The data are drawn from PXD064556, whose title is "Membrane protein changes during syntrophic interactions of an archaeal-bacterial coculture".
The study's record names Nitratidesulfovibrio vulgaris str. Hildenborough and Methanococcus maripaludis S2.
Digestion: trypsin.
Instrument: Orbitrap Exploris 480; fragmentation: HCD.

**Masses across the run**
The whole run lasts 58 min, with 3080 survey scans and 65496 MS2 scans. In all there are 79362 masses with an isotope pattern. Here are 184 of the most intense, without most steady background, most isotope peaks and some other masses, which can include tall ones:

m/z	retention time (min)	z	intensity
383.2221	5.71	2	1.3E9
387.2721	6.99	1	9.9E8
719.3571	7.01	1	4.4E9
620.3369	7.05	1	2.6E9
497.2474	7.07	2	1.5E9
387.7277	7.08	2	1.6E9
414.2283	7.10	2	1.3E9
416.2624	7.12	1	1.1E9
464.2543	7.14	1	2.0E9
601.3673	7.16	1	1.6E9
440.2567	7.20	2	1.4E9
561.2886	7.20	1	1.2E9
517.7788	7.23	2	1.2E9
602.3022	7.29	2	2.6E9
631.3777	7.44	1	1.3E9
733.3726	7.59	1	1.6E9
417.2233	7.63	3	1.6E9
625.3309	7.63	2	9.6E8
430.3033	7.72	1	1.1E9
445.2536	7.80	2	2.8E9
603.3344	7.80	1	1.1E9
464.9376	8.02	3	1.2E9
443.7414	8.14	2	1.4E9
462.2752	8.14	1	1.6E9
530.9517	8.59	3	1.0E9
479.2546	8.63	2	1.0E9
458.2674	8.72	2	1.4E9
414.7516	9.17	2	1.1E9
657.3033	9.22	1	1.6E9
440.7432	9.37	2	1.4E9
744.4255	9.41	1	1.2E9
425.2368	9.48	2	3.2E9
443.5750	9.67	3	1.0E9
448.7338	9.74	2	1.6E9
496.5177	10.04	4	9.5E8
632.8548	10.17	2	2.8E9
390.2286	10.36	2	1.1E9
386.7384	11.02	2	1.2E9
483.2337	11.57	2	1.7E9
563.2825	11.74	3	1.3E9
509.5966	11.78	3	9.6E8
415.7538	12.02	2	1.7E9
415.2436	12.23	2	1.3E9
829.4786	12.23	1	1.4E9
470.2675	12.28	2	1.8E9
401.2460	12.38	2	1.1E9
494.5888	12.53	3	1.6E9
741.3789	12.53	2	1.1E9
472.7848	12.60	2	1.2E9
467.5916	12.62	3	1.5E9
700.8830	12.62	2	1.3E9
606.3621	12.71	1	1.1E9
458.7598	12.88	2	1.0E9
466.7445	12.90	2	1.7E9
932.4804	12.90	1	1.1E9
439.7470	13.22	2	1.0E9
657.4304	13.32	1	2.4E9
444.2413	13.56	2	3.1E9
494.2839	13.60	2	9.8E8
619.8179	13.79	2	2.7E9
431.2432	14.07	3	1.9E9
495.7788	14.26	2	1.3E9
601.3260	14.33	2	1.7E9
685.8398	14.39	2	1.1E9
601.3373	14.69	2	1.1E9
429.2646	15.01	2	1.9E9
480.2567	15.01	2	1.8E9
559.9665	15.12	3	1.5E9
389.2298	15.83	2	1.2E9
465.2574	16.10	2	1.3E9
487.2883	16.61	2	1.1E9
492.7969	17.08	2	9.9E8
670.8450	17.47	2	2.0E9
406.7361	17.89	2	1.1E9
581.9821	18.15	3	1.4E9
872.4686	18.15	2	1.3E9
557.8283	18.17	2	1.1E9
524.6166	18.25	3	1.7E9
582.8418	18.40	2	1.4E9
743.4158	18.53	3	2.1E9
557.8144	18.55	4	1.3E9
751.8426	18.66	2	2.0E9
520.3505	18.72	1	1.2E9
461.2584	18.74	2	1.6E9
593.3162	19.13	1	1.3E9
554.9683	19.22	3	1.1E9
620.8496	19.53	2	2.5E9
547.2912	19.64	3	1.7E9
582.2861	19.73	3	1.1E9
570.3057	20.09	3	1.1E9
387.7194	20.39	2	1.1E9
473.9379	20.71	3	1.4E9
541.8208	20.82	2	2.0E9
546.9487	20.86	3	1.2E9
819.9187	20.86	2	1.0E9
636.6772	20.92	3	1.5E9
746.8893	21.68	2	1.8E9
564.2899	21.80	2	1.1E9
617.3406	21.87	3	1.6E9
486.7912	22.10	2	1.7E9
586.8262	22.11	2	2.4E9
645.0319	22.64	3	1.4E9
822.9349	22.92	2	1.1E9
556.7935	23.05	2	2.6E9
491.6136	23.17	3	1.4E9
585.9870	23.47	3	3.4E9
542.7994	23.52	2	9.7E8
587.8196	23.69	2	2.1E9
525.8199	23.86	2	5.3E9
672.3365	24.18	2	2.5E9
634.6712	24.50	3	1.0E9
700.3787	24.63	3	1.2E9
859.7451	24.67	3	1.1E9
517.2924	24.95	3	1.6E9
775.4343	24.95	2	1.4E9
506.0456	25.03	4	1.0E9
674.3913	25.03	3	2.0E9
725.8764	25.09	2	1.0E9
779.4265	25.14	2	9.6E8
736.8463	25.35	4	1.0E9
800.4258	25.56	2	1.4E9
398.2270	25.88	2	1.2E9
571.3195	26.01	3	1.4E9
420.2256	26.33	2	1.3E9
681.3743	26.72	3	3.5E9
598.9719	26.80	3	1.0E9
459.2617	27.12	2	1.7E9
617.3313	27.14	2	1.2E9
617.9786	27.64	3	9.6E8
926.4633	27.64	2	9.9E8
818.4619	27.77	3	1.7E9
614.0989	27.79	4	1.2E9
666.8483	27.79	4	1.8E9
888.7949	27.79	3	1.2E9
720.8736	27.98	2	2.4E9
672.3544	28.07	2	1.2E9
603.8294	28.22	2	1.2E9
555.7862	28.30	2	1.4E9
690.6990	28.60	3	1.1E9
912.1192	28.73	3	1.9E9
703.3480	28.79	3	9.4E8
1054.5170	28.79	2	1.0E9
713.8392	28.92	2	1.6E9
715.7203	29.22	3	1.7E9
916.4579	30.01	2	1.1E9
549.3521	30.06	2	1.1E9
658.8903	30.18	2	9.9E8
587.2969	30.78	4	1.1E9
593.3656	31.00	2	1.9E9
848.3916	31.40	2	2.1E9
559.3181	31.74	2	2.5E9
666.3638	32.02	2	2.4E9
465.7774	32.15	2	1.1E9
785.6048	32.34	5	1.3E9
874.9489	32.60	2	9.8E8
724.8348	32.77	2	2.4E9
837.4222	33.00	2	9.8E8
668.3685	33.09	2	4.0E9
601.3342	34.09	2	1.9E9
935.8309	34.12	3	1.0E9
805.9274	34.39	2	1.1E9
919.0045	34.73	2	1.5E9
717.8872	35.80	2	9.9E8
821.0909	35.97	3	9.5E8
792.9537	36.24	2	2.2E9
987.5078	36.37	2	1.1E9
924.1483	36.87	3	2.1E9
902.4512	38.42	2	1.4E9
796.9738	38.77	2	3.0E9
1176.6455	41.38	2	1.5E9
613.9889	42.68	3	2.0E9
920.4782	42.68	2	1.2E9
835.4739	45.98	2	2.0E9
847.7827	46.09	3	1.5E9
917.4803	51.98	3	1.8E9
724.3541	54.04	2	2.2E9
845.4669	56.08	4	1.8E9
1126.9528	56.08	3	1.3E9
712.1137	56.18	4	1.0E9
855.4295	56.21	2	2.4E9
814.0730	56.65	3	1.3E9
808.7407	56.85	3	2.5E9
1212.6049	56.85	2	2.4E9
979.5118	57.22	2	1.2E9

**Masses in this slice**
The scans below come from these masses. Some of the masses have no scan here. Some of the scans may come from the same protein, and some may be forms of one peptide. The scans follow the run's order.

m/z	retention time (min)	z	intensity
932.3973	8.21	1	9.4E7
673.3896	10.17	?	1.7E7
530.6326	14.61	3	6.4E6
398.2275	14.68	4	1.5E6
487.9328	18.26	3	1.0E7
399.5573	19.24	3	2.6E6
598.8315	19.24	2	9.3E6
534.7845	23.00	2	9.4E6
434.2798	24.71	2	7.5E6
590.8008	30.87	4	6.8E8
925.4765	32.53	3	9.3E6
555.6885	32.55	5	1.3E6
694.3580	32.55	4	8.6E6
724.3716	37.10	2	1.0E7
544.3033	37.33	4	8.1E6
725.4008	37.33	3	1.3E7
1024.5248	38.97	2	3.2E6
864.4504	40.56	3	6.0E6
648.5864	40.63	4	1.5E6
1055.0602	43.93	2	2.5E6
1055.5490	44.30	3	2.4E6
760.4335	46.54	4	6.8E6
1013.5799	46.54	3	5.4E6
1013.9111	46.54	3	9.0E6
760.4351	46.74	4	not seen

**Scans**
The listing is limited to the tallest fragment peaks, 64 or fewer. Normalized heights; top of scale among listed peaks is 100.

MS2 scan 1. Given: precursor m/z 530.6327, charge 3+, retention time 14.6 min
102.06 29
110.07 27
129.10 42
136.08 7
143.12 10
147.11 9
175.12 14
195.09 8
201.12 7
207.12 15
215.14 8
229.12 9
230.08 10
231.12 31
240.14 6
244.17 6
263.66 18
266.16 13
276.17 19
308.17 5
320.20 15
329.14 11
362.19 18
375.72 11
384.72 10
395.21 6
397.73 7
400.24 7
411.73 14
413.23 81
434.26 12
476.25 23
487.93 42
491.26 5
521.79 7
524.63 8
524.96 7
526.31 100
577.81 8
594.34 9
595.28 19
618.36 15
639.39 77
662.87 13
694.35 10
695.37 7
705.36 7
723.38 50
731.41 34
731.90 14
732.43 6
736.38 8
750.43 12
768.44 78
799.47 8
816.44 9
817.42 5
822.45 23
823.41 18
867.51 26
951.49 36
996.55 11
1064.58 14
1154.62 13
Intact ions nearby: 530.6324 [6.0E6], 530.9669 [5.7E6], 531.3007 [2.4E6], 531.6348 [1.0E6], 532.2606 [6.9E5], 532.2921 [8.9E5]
Best hit: KHGISAEVEIIHTR
ID confidence: very strong, 99%
Labelled peaks: 102.06 imm(E); 110.07 imm(H); 175.12 y(1); 195.09 internal HG; 201.12 internal IS; 207.12 y(3)^2; 229.12 internal EV; 263.66 y(4)^2; 266.16 b(2); 276.17 y(2); 308.17 internal HGI; 320.20 y(5)^2; 362.19 b(7)^2; 375.72 y(6)-18^2; 384.72 y(6)^2; 395.21 y(3)-18; 411.73 b(8)^2; 413.23 y(3); 434.26 y(7)^2; 476.25 b(9)^2; 487.93 y(13)^3; 524.63 parent-18^3; 524.96 parent-17^3; 526.31 y(4); 577.81 y(10)^2; 594.34 b(6); 639.39 y(5); 662.87 y(12)^2; 705.36 b(7)-18; 723.38 b(7); 750.43 y(6)-18; 768.44 y(6); 822.45 b(8); 867.51 y(7); 951.49 b(9); 996.55 y(8); 1064.58 b(10); 1154.62 y(10)

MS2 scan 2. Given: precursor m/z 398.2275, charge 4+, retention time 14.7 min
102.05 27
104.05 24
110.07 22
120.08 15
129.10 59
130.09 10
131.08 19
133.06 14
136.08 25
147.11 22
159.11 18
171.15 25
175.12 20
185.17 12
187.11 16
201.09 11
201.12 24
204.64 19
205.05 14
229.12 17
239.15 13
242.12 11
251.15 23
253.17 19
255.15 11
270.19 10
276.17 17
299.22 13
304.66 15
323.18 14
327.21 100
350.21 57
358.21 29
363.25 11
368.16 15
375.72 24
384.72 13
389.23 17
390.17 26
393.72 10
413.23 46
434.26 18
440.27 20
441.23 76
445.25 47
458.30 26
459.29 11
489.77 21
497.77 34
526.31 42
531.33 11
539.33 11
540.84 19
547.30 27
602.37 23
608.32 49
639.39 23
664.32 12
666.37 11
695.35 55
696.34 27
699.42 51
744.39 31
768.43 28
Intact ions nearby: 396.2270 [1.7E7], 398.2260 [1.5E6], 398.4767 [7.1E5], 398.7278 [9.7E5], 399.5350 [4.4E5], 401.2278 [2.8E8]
Same neutral mass as scan 1, at another charge and at about the same time. Shared peaks include scan 1's y(1), y(2), y(3), y(4), y(5), y(6), y(6)^2 and y(7)^2.
Best hit: KHGISAEVEIIHTR
ID confidence: very strong, 99%
Labelled peaks: 102.05 imm(E); 110.07 imm(H); 175.12 y(1); 255.15 y(4)-17^2; 276.17 y(2); 323.18 b(3); 375.72 y(6)-18^2; 384.72 y(6)^2; 393.72 parent-18^4; 413.23 y(3); 434.26 y(7)^2; 489.77 y(8)-18^2; 526.31 y(4); 639.39 y(5); 768.43 y(6)

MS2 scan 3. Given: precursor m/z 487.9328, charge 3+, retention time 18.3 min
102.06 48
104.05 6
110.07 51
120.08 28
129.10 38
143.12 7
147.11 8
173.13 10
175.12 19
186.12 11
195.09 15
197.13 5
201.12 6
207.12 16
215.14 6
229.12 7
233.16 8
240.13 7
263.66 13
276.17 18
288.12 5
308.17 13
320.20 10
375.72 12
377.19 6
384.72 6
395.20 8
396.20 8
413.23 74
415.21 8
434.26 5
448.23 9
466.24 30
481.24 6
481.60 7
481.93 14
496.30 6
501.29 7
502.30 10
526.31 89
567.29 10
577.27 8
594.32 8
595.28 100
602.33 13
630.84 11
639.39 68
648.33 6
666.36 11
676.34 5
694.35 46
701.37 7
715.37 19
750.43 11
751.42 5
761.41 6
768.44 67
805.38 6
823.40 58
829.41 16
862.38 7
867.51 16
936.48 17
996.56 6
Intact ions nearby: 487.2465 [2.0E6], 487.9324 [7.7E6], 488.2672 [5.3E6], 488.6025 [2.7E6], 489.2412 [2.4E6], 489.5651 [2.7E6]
Against scan 1, this peptide measures about 128.10 Da lighter. The peaks in common include scan 1's y(4)^2, y(5), y(5)^2, y(6), y(6)^2, y(7), y(7)^2 and y(8). Shifted by that mass: that scan's b(6) to 466.24 (b(5) here), b(7) to 595.28 (b(6) here), b(8) to 694.35 (b(7) here), b(9) to 823.40 (b(8) here), b(10) to 936.48 (b(9) here).
Best hit: HGISAEVEIIHTR
ID confidence: very strong, 99%
Labelled peaks: 102.06 imm(E); 110.07 imm(H); 173.13 internal IS-28; 175.12 y(1); 195.09 b(2); 201.12 internal IS; 207.12 y(3)^2; 229.12 internal EV; 263.66 y(4)^2; 276.17 y(2); 288.12 internal SAE; 308.17 b(3); 320.20 y(5)^2; 375.72 y(6)-18^2; 377.19 b(4)-18; 384.72 y(6)^2; 395.20 b(4); 396.20 y(3)-17; 413.23 y(3); 434.26 y(7)^2; 448.23 b(5)-18; 466.24 b(5); 481.93 parent-18^3; 526.31 y(4); 567.29 a(6); 577.27 b(6)-18; 595.28 b(6); 639.39 y(5); 666.36 a(7); 676.34 b(7)-18; 694.35 b(7); 750.43 y(6)-18; 768.44 y(6); 823.40 b(8); 867.51 y(7); 936.48 b(9); 996.56 y(8)

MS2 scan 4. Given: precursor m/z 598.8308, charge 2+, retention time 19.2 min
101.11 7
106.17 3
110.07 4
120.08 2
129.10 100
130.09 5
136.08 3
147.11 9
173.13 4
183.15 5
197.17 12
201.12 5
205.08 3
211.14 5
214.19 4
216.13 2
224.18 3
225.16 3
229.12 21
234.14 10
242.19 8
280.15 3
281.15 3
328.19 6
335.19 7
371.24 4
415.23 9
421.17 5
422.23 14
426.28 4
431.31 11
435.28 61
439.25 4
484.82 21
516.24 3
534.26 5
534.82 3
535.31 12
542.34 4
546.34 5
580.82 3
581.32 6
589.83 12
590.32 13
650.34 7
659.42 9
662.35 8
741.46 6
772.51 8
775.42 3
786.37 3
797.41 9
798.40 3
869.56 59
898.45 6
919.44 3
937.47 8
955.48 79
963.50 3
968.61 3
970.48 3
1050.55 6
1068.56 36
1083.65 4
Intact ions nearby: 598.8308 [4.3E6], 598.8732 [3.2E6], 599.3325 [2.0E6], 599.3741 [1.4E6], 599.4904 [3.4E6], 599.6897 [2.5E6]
Best hit: KIGTFDISTSK
ID confidence: very strong, 99%
Labelled peaks: 101.11 a(1); 120.08 imm(F); 129.10 y(1)-18; 130.09 y(1)-17; 147.11 y(1); 214.19 a(2); 216.13 y(2)-18; 224.18 b(2)-18; 225.16 b(2)-17; 234.14 y(2); 242.19 b(2); 335.19 y(3); 421.17 internal GTFD; 422.23 y(4); 535.31 y(5); 589.83 parent-18^2; 590.32 parent-17^2; 650.34 y(6); 662.35 b(6); 775.42 b(7); 797.41 y(7); 898.45 y(8); 937.47 y(9)-18; 955.48 y(9); 1050.55 b(10); 1068.56 y(10)
Probable second peptide in the scan: IDVPLIDKRK [z=2] - 229.12 b(2); 328.19 b(3); 431.31 y(3); 546.34 y(4); 659.42 y(5); 772.51 y(6); 869.56 y(7); 1083.65 y(9)

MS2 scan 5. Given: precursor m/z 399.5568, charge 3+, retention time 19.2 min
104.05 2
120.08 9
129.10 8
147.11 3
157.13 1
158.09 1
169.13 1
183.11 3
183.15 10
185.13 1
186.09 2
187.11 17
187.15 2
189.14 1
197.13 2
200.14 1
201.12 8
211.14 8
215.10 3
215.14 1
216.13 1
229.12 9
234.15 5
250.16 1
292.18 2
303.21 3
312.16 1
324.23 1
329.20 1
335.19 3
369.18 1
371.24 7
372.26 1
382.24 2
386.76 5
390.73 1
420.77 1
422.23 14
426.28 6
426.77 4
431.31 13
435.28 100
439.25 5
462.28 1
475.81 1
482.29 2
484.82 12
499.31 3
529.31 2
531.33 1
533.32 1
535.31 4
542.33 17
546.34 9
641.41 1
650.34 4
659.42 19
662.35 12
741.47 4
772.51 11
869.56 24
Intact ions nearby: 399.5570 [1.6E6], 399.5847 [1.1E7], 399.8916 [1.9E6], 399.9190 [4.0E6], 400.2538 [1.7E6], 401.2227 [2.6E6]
The same neutral mass as scan 4, in a different charge state and at about the same time. The peaks in common include that scan's b(6), y(1), y(2), y(3), y(4), y(5) and y(6).
Best hit: KIGTFDISTSK
ID confidence: strong, 90%
Labelled peaks: 120.08 imm(F); 129.10 y(1)-18; 147.11 y(1); 216.13 y(2)-18; 234.15 y(2); 335.19 y(3); 382.24 b(4)-18; 422.23 y(4); 529.31 b(5)-18; 535.31 y(5); 650.34 y(6); 662.35 b(6)
Probable second peptide in the scan: IDVPLIDKRK [z=3] - 229.12 b(2); 303.21 y(2); 431.31 y(3); 546.34 y(4); 659.42 y(5); 772.51 y(6); 869.56 y(7)

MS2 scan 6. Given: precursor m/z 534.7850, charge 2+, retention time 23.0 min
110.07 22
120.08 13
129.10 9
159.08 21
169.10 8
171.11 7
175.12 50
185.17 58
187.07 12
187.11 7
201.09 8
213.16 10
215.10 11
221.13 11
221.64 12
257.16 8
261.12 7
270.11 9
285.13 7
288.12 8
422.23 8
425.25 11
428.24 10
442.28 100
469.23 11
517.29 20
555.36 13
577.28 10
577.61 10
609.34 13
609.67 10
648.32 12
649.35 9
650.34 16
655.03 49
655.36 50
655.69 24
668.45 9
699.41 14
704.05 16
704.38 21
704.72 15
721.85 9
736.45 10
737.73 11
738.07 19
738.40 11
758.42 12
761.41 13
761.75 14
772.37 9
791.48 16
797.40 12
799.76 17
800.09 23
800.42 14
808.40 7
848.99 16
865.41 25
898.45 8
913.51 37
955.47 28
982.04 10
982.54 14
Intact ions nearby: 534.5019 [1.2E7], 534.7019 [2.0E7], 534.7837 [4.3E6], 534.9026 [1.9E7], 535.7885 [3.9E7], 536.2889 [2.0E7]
Compared with scan 4, this peptide measures about 128.09 Da lighter. Recurring here: scan 4's y(4), y(6), y(7), y(8) and y(9).
Best hit: IGTFDISTSK
ID confidence: strong, 90%
Labelled peaks: 120.08 imm(F); 129.10 y(1)-18; 171.11 b(2); 422.23 y(4); 469.23 y(9)-18^2; 650.34 y(6); 797.40 y(7); 898.45 y(8); 955.47 y(9)

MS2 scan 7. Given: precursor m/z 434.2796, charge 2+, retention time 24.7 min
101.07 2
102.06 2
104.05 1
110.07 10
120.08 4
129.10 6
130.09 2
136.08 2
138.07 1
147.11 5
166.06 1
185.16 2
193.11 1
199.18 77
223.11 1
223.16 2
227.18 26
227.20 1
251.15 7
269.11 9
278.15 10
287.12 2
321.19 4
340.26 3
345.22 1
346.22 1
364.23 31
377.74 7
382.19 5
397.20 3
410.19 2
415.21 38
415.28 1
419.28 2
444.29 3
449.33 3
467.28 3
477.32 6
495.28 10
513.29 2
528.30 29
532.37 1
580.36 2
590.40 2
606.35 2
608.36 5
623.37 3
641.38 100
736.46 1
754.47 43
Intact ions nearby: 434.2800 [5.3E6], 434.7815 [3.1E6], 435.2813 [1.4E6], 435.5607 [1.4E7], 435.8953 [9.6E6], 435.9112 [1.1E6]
Best hit: LLLLHMK
ID confidence: very strong, 99%
Labelled peaks: 104.05 imm(M); 110.07 imm(H); 129.10 y(1)-18; 130.09 y(1)-17; 147.11 y(1); 199.18 a(2); 223.16 internal LH-28; 227.18 b(2); 251.15 internal LH; 269.11 internal HM; 278.15 y(2); 321.19 y(5)^2; 340.26 b(3); 364.23 internal LLH; 377.74 y(6)^2; 382.19 internal LHM; 397.20 y(3)-18; 415.21 y(3); 477.32 internal LLLH; 495.28 internal LLHM; 528.30 y(4); 590.40 b(5); 641.38 y(5); 754.47 y(6)

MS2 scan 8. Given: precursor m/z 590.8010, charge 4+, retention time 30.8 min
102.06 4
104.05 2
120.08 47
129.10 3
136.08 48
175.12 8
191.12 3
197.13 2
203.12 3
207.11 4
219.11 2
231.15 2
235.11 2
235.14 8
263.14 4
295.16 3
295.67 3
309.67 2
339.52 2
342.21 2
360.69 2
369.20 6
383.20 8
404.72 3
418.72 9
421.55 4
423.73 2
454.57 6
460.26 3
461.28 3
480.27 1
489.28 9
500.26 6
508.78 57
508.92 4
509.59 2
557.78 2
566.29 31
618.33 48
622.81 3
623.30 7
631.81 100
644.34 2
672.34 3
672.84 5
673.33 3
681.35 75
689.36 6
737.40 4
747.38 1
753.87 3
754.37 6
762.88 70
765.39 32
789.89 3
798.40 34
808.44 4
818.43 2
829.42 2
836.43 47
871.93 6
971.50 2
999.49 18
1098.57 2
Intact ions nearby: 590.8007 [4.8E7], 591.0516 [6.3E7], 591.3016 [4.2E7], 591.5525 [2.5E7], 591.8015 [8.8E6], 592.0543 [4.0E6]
Best hit: unassigned

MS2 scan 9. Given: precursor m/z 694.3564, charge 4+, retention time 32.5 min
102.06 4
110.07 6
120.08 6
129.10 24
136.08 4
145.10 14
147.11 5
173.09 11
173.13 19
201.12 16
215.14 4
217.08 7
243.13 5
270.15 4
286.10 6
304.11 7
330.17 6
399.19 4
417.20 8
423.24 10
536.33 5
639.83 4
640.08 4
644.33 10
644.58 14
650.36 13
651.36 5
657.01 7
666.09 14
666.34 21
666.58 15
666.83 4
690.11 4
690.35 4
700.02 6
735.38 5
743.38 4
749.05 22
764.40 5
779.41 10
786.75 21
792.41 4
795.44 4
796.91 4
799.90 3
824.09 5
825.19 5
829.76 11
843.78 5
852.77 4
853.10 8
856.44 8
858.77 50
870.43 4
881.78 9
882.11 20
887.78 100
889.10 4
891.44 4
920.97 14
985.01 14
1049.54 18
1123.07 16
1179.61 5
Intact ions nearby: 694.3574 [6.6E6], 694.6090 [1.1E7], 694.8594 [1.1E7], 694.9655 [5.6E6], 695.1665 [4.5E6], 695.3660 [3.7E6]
Best hit: ISSELFEKEIERYENKENITFR
ID confidence: very strong, 99%
Labelled peaks: 102.06 imm(E); 120.08 imm(F); 136.08 imm(Y); 173.13 a(2); 201.12 b(2); 215.14 internal IT; 217.08 internal SE; 243.13 internal EL; 270.15 b(3)-18; 286.10 internal SSE-18; 304.11 internal SSE; 330.17 internal SEL; 399.19 b(4)-18; 417.20 b(4); 423.24 y(3); 536.33 y(4); 644.33 b(11)-18^2; 650.36 y(5); 657.01 y(15)^3; 666.09 y(21)^4; 666.34 y(21)^4+i; 666.58 y(21)^4+2i; 666.83 y(21)^4+3i; 690.11 parent-17^4; 700.02 y(16)^3; 735.38 y(11)^2; 749.05 y(17)^3; 779.41 y(6); 786.75 y(18)^3; 799.90 y(12)^2; 829.76 y(19)^3; 856.44 y(13)^2; 858.77 y(20)^3; 887.78 y(21)^3; 920.97 y(14)^2; 985.01 y(15)^2; 1049.54 y(16)^2; 1123.07 y(17)^2; 1179.61 y(18)^2

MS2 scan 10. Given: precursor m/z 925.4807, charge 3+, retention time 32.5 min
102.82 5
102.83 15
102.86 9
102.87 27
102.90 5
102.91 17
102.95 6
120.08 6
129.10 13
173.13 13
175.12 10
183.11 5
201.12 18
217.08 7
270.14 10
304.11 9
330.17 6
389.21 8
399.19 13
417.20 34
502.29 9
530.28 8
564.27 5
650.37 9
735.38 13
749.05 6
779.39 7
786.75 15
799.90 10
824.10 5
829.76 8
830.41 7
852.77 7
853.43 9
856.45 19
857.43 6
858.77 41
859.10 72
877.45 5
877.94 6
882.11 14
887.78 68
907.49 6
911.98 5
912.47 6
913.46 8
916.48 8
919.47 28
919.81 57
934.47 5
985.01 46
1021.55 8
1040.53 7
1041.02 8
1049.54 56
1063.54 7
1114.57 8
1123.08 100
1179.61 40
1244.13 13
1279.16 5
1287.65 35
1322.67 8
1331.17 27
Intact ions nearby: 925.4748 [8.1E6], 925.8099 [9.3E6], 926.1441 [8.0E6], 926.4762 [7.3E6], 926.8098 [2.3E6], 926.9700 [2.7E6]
Same neutral mass as scan 9, in a different charge state and at about the same time. Recurring here: that scan's y(13)^2, y(15)^2, y(16)^2, y(17)^2, y(18)^2, y(19)^3, y(20)^3 and y(21)^3.
Best hit: ISSELFEKEIERYENKENITFR
ID confidence: very strong, 99%
Labelled peaks: 120.08 imm(F); 173.13 a(2); 175.12 y(1); 183.11 b(2)-18; 201.12 b(2); 217.08 internal SE; 270.14 b(3)-18; 304.11 internal SSE; 330.17 internal SEL; 389.21 a(4); 399.19 b(4)-18; 417.20 b(4); 502.29 a(5); 530.28 b(5); 650.37 y(5); 735.38 y(11)^2; 799.90 y(12)^2; 829.76 y(19)^3; 856.45 y(13)^2; 858.77 y(20)^3; 859.10 y(20)^3+i; 877.45 b(14)^2; 887.78 y(21)^3; 907.49 y(7); 912.47 y(14)-17^2; 916.48 b(8)-18; 919.47 parent-18^3; 919.81 parent-17^3; 934.47 b(8); 985.01 y(15)^2; 1021.55 y(8); 1040.53 y(16)-18^2; 1041.02 y(16)-17^2; 1049.54 y(16)^2; 1063.54 b(9); 1114.57 y(17)-17^2; 1123.08 y(17)^2; 1179.61 y(18)^2; 1244.13 y(19)^2; 1279.16 y(20)-17^2; 1287.65 y(20)^2; 1322.67 y(21)-17^2; 1331.17 y(21)^2

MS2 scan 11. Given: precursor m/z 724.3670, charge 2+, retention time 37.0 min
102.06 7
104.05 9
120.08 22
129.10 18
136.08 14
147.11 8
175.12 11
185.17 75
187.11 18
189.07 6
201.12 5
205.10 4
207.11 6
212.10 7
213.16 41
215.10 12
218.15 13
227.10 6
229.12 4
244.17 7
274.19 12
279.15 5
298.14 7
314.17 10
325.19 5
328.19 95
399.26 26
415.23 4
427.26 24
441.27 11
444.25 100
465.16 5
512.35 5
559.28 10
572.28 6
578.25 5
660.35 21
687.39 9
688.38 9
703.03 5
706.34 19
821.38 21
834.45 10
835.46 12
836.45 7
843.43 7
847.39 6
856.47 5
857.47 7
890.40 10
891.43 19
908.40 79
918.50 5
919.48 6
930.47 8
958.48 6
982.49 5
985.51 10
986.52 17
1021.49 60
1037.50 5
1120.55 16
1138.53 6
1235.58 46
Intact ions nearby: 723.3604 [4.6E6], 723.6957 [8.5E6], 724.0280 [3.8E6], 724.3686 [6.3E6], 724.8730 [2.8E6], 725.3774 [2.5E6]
Best hit: LVDVLSDFDPEAK
ID confidence: strong, 90%
Labelled peaks: 102.06 imm(E); 120.08 imm(F); 129.10 y(1)-18; 147.11 y(1); 185.17 a(2); 187.11 internal VD-28; 201.12 y(2)-17; 213.16 b(2); 215.10 internal VD; 218.15 y(2); 227.10 internal PE; 298.14 internal PEA; 314.17 internal VDV; 328.19 b(3); 399.26 a(4); 427.26 b(4); 444.25 y(4); 465.16 internal SDFD; 559.28 y(5); 706.34 y(6); 821.38 y(7); 908.40 y(8); 1021.49 y(9); 1120.55 y(10); 1235.58 y(11)
Probable second peptide in the scan: RQFLDPVEMAM[+15.9949]FNADVIR [z=3] - 175.12 y(1); 660.35 b(5); 834.45 y(7); 856.47 b(7); 985.51 b(8)

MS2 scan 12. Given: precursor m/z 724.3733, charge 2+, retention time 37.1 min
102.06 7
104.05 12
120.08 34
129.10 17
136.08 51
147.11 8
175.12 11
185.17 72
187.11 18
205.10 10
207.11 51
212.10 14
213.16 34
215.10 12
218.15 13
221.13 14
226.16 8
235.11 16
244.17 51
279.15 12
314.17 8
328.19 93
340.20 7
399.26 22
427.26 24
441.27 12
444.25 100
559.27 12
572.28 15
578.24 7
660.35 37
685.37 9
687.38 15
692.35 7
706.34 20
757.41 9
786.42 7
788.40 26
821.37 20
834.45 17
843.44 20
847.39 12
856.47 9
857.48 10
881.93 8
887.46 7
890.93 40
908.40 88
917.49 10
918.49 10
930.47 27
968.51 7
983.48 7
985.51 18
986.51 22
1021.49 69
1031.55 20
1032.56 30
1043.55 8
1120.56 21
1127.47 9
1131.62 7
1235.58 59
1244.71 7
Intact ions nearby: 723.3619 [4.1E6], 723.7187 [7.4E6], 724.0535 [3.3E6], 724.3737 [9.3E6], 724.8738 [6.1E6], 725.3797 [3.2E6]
Same precursor as scan 11 and at about the same time. The peaks in common include scan 11's y(4), y(5), y(6), y(7), y(8), y(9), y(10) and y(11).
Best hit: LVDVLSDFDPEAK
ID confidence: very strong, 99%
Labelled peaks: 102.06 imm(E); 120.08 imm(F); 129.10 y(1)-18; 147.11 y(1); 185.17 a(2); 187.11 internal VD-28; 213.16 b(2); 215.10 internal VD; 218.15 y(2); 314.17 internal VDV; 328.19 b(3); 399.26 a(4); 427.26 b(4); 444.25 y(4); 559.27 y(5); 706.34 y(6); 821.37 y(7); 908.40 y(8); 1021.49 y(9); 1120.56 y(10); 1235.58 y(11)
Probable second peptide in the scan: RQFLDPVEMAM[+15.9949]FNADVIR [z=3] - 175.12 y(1); 660.35 b(5); 687.38 y(6); 757.41 b(6); 834.45 y(7); 856.47 b(7); 985.51 b(8)

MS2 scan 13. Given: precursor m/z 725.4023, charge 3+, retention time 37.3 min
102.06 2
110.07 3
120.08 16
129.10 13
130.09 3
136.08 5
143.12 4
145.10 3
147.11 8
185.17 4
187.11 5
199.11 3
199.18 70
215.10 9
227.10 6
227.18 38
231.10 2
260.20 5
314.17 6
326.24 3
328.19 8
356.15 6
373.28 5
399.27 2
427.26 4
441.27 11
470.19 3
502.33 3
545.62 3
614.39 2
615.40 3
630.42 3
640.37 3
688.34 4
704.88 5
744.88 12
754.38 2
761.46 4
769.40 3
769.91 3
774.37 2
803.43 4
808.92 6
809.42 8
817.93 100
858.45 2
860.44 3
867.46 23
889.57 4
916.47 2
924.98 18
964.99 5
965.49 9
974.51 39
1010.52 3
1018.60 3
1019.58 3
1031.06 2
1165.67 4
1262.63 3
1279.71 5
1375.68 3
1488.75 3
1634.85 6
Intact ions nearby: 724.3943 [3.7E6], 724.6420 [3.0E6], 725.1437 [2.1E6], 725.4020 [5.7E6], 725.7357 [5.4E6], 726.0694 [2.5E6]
Best hit: LIVDVPEENFEKMKELLK
ID confidence: very strong, 99%
Labelled peaks: 102.06 imm(E); 120.08 imm(F); 129.10 y(1)-18; 130.09 y(1)-17; 147.11 y(1); 187.11 internal VD-28; 199.11 internal PE-28; 199.18 a(2); 215.10 internal VD; 227.10 internal PE; 227.18 b(2); 260.20 y(2); 314.17 internal VDV; 326.24 b(3); 328.19 internal IVD; 356.15 internal PEE; 373.28 y(3); 427.26 internal IVDV; 441.27 b(4); 470.19 internal PEEN; 502.33 y(4); 630.42 y(5); 640.37 y(10)^2; 704.88 y(11)^2; 761.46 y(6); 769.40 y(12)^2; 769.91 y(12)^2+i; 808.92 y(13)-18^2; 809.42 y(13)-17^2; 817.93 y(13)^2; 867.46 y(14)^2; 916.47 y(15)-17^2; 924.98 y(15)^2; 974.51 y(16)^2; 1018.60 y(8); 1031.06 y(17)^2; 1165.67 y(9); 1279.71 y(10); 1634.85 y(13)

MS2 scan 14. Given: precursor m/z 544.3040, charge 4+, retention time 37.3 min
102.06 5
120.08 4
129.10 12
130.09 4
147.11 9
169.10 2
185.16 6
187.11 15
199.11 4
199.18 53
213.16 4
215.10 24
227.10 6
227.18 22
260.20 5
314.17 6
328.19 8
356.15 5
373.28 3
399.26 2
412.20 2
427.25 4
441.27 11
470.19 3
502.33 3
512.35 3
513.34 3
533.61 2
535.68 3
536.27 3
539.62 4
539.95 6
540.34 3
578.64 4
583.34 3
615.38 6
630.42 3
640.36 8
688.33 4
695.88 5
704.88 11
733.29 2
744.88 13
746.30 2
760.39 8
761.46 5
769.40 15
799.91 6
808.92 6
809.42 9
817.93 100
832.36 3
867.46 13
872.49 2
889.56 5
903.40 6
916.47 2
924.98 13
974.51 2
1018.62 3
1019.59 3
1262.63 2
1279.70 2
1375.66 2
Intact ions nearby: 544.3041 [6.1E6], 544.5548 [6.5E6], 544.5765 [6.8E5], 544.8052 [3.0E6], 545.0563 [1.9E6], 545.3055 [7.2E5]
The same neutral mass as scan 13, at another charge and at about the same time. The peaks in common include scan 13's y(10), y(10)^2, y(11)^2, y(12)^2, y(13)^2, y(14)^2, y(15)^2 and y(16)^2.
Best hit: LIVDVPEENFEKMKELLK
ID confidence: very strong, 99%
Labelled peaks: 102.06 imm(E); 120.08 imm(F); 129.10 y(1)-18; 130.09 y(1)-17; 147.11 y(1); 185.16 internal IV-28; 187.11 internal VD-28; 199.11 internal PE-28; 199.18 a(2); 213.16 internal IV; 215.10 internal VD; 227.10 internal PE; 227.18 b(2); 260.20 y(2); 314.17 internal VDV; 328.19 internal IVD; 356.15 internal PEE; 373.28 y(3); 427.25 internal IVDV; 441.27 b(4); 470.19 internal PEEN; 502.33 y(4); 512.35 a(5); 540.34 b(5); 578.64 y(14)^3; 583.34 y(9)^2; 630.42 y(5); 640.36 y(10)^2; 695.88 y(11)-18^2; 704.88 y(11)^2; 746.30 internal PEENFE; 760.39 y(12)-18^2; 761.46 y(6); 769.40 y(12)^2; 808.92 y(13)-18^2; 809.42 y(13)-17^2; 817.93 y(13)^2; 867.46 y(14)^2; 889.56 y(7); 916.47 y(15)-17^2; 924.98 y(15)^2; 974.51 y(16)^2; 1279.70 y(10)

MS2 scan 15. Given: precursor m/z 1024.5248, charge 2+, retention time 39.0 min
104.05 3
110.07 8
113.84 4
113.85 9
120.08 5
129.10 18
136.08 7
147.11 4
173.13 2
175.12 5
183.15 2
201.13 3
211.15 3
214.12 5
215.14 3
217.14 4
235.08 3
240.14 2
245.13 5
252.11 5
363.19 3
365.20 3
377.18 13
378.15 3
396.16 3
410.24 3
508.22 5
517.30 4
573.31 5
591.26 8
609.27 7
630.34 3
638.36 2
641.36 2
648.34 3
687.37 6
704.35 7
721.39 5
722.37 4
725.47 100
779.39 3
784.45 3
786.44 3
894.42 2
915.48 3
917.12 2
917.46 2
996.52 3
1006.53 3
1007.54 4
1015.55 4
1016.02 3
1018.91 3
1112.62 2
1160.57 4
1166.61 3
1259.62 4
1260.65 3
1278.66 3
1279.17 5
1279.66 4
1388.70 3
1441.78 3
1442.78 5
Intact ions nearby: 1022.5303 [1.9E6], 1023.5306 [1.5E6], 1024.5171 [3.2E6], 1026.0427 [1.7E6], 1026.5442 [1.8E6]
Best hit: FPLTSLEVNMEVGGPISEK as its M+1 isotope
ID confidence: strong, 90%
Labelled peaks: 104.05 imm(M); 120.08 imm(F); 129.10 y(1)-18; 147.11 y(1); 217.14 a(2); 245.13 b(2); 363.19 y(3); 630.34 y(6); 641.36 b(6)-18; 687.37 y(7); 786.44 y(8); 915.48 y(9); 1160.57 y(11); 1259.62 y(12); 1388.70 y(13)

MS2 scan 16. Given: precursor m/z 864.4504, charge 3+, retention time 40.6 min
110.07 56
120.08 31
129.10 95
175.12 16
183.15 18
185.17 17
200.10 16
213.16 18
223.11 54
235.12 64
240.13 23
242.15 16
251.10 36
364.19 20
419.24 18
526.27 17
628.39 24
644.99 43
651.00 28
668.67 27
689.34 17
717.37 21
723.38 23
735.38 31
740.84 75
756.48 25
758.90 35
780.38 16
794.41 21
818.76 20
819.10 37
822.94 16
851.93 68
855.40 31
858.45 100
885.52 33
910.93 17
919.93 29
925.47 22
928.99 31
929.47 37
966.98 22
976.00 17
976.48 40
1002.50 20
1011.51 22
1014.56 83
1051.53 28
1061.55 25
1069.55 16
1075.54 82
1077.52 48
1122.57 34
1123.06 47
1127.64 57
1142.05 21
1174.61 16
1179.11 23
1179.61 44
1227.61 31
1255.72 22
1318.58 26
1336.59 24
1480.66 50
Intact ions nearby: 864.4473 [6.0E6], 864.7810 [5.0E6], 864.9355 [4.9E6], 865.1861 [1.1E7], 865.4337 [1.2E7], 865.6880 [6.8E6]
Best hit: HPITNATPDEMEKIEEQLLNLR
ID confidence: very strong, 99%
Labelled peaks: 110.07 imm(H); 175.12 y(1); 235.12 b(2); 717.37 b(7)-18; 735.38 b(7); 756.48 y(6); 780.38 b(14)-18^2; 818.76 y(21)^3; 819.10 y(21)^3+i; 822.94 y(13)^2; 858.45 parent-18^3; 885.52 y(7); 928.99 y(15)^2; 1014.56 y(8); 1122.57 y(19)^2; 1127.64 y(9); 1179.11 y(20)^2; 1179.61 y(20)^2+i; 1227.61 y(21)^2; 1255.72 y(10); 1318.58 b(12)-18; 1336.59 b(12)

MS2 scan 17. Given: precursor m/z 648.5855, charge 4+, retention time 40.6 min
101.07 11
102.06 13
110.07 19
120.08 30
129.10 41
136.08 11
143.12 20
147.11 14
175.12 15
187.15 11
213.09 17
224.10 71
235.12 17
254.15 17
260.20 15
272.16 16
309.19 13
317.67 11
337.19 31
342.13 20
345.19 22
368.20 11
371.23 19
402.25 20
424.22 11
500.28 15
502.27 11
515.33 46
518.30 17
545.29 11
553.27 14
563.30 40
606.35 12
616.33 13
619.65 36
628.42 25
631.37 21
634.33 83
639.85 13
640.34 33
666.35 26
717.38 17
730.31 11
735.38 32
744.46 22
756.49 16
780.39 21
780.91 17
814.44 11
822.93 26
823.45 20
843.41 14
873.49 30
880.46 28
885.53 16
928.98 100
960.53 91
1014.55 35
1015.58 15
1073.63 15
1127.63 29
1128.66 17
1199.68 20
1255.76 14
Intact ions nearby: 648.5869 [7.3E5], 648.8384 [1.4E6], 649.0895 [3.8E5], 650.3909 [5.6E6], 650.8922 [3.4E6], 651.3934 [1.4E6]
The same neutral mass as scan 16, in a different charge state and at about the same time. The peaks in common include scan 16's b(7), y(1), y(6), y(7), y(8), y(9), y(13)^2 and y(15)^2.
Best hit: HPITNATPDEMEKIEEQLLNLR
ID confidence: very strong, 99%
Labelled peaks: 101.07 imm(Q); 102.06 imm(E); 110.07 imm(H); 175.12 y(1); 213.09 internal PD; 235.12 b(2); 317.67 b(6)^2; 342.13 internal PDE; 368.20 b(7)^2; 371.23 internal EKI; 402.25 y(3); 515.33 y(4); 545.29 b(5)-18; 563.30 b(5); 616.33 b(6)-18; 619.65 y(15)^3; 628.42 y(5); 634.33 b(6); 717.38 b(7)-18; 735.38 b(7); 756.49 y(6); 780.39 b(14)-18^2; 814.44 y(13)-17^2; 822.93 y(13)^2; 880.46 y(14)^2; 885.53 y(7); 928.98 y(15)^2; 1014.55 y(8); 1127.63 y(9); 1255.76 y(10)

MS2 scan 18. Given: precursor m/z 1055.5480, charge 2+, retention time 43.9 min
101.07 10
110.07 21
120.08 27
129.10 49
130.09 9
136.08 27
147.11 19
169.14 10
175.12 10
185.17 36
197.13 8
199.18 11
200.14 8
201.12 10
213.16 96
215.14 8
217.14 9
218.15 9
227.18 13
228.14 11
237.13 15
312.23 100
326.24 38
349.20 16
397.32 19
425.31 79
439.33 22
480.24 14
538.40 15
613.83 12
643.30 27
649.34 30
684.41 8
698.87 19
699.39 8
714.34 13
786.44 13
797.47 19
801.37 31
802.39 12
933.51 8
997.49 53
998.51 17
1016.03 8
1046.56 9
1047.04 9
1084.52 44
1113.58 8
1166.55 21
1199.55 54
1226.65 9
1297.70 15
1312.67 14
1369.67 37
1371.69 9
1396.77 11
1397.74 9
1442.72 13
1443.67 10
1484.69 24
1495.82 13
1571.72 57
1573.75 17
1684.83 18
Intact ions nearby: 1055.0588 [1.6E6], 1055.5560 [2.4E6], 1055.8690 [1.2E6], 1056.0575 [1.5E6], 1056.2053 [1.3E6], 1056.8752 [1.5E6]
Best hit: VIVLLSDGIDSPVSAYMMAK as its M+1 isotope
ID confidence: weak, 55%
Could also be: VLVLISDGIDSPVSAYMMAK as its M+1 isotope [very weak, 35%]
Leucine and isoleucine cannot be told apart here.
Labelled peaks under the best match: 129.10 y(1)-18; 130.09 y(1)-17; 136.08 imm(Y); 147.11 y(1); 169.14 internal PV-28; 185.17 a(2); 197.13 internal PV; 199.18 internal LL-28; 200.14 y(2)-18; 201.12 y(2)-17; 213.16 b(2); 218.15 y(2); 227.18 internal LL; 312.23 b(3); 326.24 internal IVL; 349.20 y(3); 397.32 a(4); 425.31 b(4); 480.24 y(4); 538.40 b(5); 643.30 y(5); 714.34 y(6); 797.47 b(8); 801.37 y(7); 997.49 y(9); 1046.56 parent-17^2; 1084.52 y(10); 1199.55 y(11); 1369.67 y(13); 1484.69 y(14); 1571.72 y(15); 1684.83 y(16)

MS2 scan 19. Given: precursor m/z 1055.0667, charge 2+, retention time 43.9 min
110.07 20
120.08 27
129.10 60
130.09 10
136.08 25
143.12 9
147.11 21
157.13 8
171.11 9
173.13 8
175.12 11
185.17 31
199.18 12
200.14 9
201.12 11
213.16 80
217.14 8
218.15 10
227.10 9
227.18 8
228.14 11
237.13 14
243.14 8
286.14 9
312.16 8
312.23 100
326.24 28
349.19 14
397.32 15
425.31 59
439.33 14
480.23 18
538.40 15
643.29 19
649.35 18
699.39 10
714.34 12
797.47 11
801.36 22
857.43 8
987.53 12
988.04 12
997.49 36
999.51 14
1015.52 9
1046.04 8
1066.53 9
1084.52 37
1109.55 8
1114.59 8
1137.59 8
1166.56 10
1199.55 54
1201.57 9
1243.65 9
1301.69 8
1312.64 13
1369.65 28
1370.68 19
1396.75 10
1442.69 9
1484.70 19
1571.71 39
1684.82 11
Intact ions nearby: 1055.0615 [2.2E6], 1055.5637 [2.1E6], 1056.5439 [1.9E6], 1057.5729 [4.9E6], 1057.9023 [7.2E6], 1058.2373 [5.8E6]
Best hit: VIVLLSDGIDSPVSAYMMAK
ID confidence: weak, 55%
Could also be: VLVLISDGIDSPVSAYMMAK [very weak, 30%]
Leucine and isoleucine cannot be told apart here.
Labelled peaks under the best match: 129.10 y(1)-18; 130.09 y(1)-17; 136.08 imm(Y); 143.12 internal GI-28; 147.11 y(1); 171.11 internal GI; 185.17 a(2); 199.18 internal LL-28; 200.14 y(2)-18; 201.12 y(2)-17; 213.16 b(2); 218.15 y(2); 227.18 internal LL; 286.14 internal DGI; 312.23 b(3); 326.24 internal IVL; 349.19 y(3); 397.32 a(4); 425.31 b(4); 439.33 internal IVLL; 480.23 y(4); 538.40 b(5); 643.29 y(5); 714.34 y(6); 797.47 b(8); 801.36 y(7); 997.49 y(9); 1046.04 parent-18^2; 1084.52 y(10); 1199.55 y(11); 1312.64 y(12); 1369.65 y(13); 1484.70 y(14); 1571.71 y(15); 1684.82 y(16)

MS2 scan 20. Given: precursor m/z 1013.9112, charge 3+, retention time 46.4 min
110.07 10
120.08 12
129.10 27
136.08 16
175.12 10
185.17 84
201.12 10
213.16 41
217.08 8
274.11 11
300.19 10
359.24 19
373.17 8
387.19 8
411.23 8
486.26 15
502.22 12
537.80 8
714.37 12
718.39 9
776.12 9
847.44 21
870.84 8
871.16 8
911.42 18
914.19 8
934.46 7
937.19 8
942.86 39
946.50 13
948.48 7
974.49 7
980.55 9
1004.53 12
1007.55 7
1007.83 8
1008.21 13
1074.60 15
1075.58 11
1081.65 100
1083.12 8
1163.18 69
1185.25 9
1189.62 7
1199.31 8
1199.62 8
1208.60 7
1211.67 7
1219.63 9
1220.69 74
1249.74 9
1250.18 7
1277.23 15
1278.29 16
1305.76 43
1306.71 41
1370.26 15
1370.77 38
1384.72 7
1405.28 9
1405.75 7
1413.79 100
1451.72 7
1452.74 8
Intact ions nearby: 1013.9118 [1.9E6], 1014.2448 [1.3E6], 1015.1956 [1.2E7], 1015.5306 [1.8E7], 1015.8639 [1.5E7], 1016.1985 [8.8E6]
Best hit: VISEGIDYPILRPLIGLDKVEIMDIAR as its M+1 isotope
ID confidence: very strong, 99%
Labelled peaks: 136.08 imm(Y); 175.12 y(1); 185.17 a(2); 201.12 internal IS; 213.16 b(2); 217.08 internal SE; 274.11 internal SEG; 300.19 b(3); 359.24 y(3); 387.19 internal ISEG; 411.23 b(4)-18; 486.26 b(5); 537.80 y(9)^2; 714.37 b(7); 718.39 y(6); 847.44 y(7); 942.86 y(25)^3; 946.50 y(8); 974.49 b(9); 980.55 y(26)^3; 1074.60 y(9); 1081.65 y(19)^2; 1163.18 y(20)^2; 1189.62 y(10); 1211.67 y(21)-18^2; 1220.69 y(21)^2; 1277.23 y(22)^2; 1305.76 y(23)^2; 1370.26 y(24)^2; 1370.77 y(24)^2+i; 1405.28 y(25)-17^2; 1413.79 y(25)^2

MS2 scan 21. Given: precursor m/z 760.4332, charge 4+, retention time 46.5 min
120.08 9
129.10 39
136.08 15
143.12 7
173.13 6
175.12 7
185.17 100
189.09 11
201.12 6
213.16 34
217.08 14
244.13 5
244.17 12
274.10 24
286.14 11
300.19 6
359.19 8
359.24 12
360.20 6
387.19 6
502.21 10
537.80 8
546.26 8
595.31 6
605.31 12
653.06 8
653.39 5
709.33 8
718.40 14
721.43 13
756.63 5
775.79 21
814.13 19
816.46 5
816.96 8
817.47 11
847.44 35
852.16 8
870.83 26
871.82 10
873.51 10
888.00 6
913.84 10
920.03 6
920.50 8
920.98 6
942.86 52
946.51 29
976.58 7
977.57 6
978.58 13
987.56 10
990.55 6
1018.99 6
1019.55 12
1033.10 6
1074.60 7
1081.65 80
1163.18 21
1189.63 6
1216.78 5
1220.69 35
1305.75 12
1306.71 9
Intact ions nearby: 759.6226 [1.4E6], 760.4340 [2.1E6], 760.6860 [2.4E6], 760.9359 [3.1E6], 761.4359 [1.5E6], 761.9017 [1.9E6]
Best hit: VISEGIDYPILRPLIGLDKVEIMDIAR
ID confidence: very strong, 99%
Labelled peaks: 136.08 imm(Y); 173.13 internal IS-28; 175.12 y(1); 185.17 a(2); 189.09 internal SE-28; 201.12 internal IS; 213.16 b(2); 217.08 internal SE; 244.13 internal DK; 274.10 internal SEG; 286.14 internal GID; 300.19 b(3); 359.24 y(3); 387.19 internal ISEG; 537.80 y(9)^2; 595.31 y(10)^2; 605.31 y(5); 718.40 y(6); 721.43 y(19)^3; 775.79 y(20)^3; 814.13 y(21)^3; 847.44 y(7); 870.83 y(23)^3; 913.84 y(24)^3; 920.03 y(16)^2; 942.86 y(25)^3; 946.51 y(8); 976.58 y(17)^2; 1074.60 y(9); 1081.65 y(19)^2; 1163.18 y(20)^2; 1189.63 y(10); 1220.69 y(21)^2; 1305.75 y(23)^2

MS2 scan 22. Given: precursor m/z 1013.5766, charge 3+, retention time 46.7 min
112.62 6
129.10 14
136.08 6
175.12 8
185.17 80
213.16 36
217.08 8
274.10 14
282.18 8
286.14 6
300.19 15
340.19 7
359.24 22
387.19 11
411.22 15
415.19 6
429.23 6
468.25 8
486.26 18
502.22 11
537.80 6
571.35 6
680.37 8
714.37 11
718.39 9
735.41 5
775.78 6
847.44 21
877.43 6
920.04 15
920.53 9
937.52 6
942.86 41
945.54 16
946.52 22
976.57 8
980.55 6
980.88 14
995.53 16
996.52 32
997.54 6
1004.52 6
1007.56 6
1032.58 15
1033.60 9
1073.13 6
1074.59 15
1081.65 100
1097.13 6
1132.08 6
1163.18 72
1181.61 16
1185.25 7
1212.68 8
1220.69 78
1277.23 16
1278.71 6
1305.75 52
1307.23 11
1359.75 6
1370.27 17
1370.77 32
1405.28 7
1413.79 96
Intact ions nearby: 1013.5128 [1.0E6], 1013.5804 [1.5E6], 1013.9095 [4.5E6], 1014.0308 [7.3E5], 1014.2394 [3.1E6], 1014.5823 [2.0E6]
Same neutral mass as scan 21, at another charge and at about the same time. Recurring here: scan 21's y(9)^2, y(16)^2, y(17)^2, y(19)^2, y(20)^2, y(21)^2, y(23)^2 and y(25)^3.
Best hit: VISEGIDYPILRPLIGLDKVEIMDIAR
ID confidence: very strong, 99%
Labelled peaks: 136.08 imm(Y); 175.12 y(1); 185.17 a(2); 213.16 b(2); 217.08 internal SE; 274.10 internal SEG; 282.18 b(3)-18; 286.14 internal GID; 300.19 b(3); 359.24 y(3); 387.19 internal ISEG; 411.22 b(4)-18; 415.19 internal EGID; 429.23 b(4); 468.25 b(5)-18; 486.26 b(5); 537.80 y(9)^2; 680.37 y(12)^2; 714.37 b(7); 718.39 y(6); 847.44 y(7); 877.43 b(8); 920.04 y(16)^2; 942.86 y(25)^3; 946.52 y(8); 976.57 y(17)^2; 980.55 y(26)^3; 980.88 y(26)^3+i; 1007.56 parent-18^3; 1073.13 y(19)-17^2; 1074.59 y(9); 1081.65 y(19)^2; 1163.18 y(20)^2; 1220.69 y(21)^2; 1277.23 y(22)^2; 1305.75 y(23)^2; 1359.75 y(12); 1370.27 y(24)^2; 1370.77 y(24)^2+i; 1405.28 y(25)-17^2; 1413.79 y(25)^2

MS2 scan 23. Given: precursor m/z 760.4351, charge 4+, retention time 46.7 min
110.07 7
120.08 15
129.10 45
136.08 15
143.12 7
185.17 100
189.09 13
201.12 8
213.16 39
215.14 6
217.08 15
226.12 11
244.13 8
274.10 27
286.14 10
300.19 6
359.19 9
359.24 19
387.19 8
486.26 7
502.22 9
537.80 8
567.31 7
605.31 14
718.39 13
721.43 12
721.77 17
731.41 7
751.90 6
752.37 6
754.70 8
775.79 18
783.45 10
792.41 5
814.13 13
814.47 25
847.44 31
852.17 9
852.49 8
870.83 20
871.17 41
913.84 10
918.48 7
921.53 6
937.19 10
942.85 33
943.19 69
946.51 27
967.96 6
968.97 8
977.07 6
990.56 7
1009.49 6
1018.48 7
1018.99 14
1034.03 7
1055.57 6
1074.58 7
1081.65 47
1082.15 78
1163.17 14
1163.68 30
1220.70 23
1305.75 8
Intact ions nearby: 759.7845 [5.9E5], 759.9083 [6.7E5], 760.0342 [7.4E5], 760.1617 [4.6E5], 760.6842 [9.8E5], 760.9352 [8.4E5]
Same neutral mass as scan 22, at another charge and at about the same time. The peaks in common include that scan's y(8), y(9), y(9)^2, y(19)^2, y(20)^2, y(21)^2, y(23)^2 and y(25)^3.
Best hit: VISEGIDYPILRPLIGLDKVEIMDIAR
ID confidence: very strong, 99%
Labelled peaks: 136.08 imm(Y); 185.17 a(2); 189.09 internal SE-28; 201.12 internal IS; 213.16 b(2); 217.08 internal SE; 244.13 internal DK; 274.10 internal SEG; 286.14 internal GID; 300.19 b(3); 359.24 y(3); 387.19 internal ISEG; 486.26 b(5); 537.80 y(9)^2; 605.31 y(5); 718.39 y(6); 721.43 y(19)^3; 775.79 y(20)^3; 814.13 y(21)^3; 814.47 y(21)^3+i; 847.44 y(7); 870.83 y(23)^3; 871.17 y(23)^3+i; 913.84 y(24)^3; 942.85 y(25)^3; 943.19 y(25)^3+i; 946.51 y(8); 1074.58 y(9); 1081.65 y(19)^2; 1082.15 y(19)^2+i; 1163.17 y(20)^2; 1163.68 y(20)^2+i; 1220.70 y(21)^2; 1305.75 y(23)^2

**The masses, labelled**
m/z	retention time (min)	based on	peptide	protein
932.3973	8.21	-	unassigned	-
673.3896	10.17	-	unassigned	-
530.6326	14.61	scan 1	KHGISAEVEIIHTR	thiI
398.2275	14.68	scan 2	KHGISAEVEIIHTR	thiI
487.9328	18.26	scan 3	HGISAEVEIIHTR	thiI
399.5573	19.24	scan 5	KIGTFDISTSK	thiI
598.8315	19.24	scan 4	KIGTFDISTSK	thiI
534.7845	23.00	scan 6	IGTFDISTSK	thiI
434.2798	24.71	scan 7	LLLLHMK	thiI
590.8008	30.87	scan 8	unassigned	-
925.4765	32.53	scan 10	ISSELFEKEIERYENKENITFR	thiI
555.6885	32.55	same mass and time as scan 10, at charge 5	ISSELFEKEIERYENKENITFR	thiI
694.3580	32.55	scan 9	ISSELFEKEIERYENKENITFR	thiI
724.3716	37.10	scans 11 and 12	LVDVLSDFDPEAK	thiI
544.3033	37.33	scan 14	LIVDVPEENFEKMKELLK	thiI
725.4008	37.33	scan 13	LIVDVPEENFEKMKELLK	thiI
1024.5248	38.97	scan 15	FPLTSLEVNMEVGGPISEK as its M+1 isotope	thiI
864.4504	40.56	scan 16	HPITNATPDEMEKIEEQLLNLR	thiI
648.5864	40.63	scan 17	HPITNATPDEMEKIEEQLLNLR	thiI
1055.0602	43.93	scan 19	VIVLLSDGIDSPVSAYMMAK (I or L uncertain)	thiI
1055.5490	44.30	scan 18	VIVLLSDGIDSPVSAYMMAK as its M+1 isotope (I or L uncertain)	thiI
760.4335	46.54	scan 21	VISEGIDYPILRPLIGLDKVEIMDIAR	thiI
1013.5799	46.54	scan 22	VISEGIDYPILRPLIGLDKVEIMDIAR	thiI
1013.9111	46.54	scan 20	VISEGIDYPILRPLIGLDKVEIMDIAR as its M+1 isotope	thiI
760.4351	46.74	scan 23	VISEGIDYPILRPLIGLDKVEIMDIAR	thiI

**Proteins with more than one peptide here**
- Scans 1, 2, 3, 4, 5, 6, 7, 9, 10, 11, 12, 13, 14, 15, 16, 17, 18, 19, 20, 21, 22 and 23: 12 peptides of Probable tRNA sulfurtransferase (thiI, Q6LXJ6). These scans cover residues 36-67, 91-112, 122-140, 184-203, 208-214, 226-238, 307-344 and 354-375 of its 383 residues.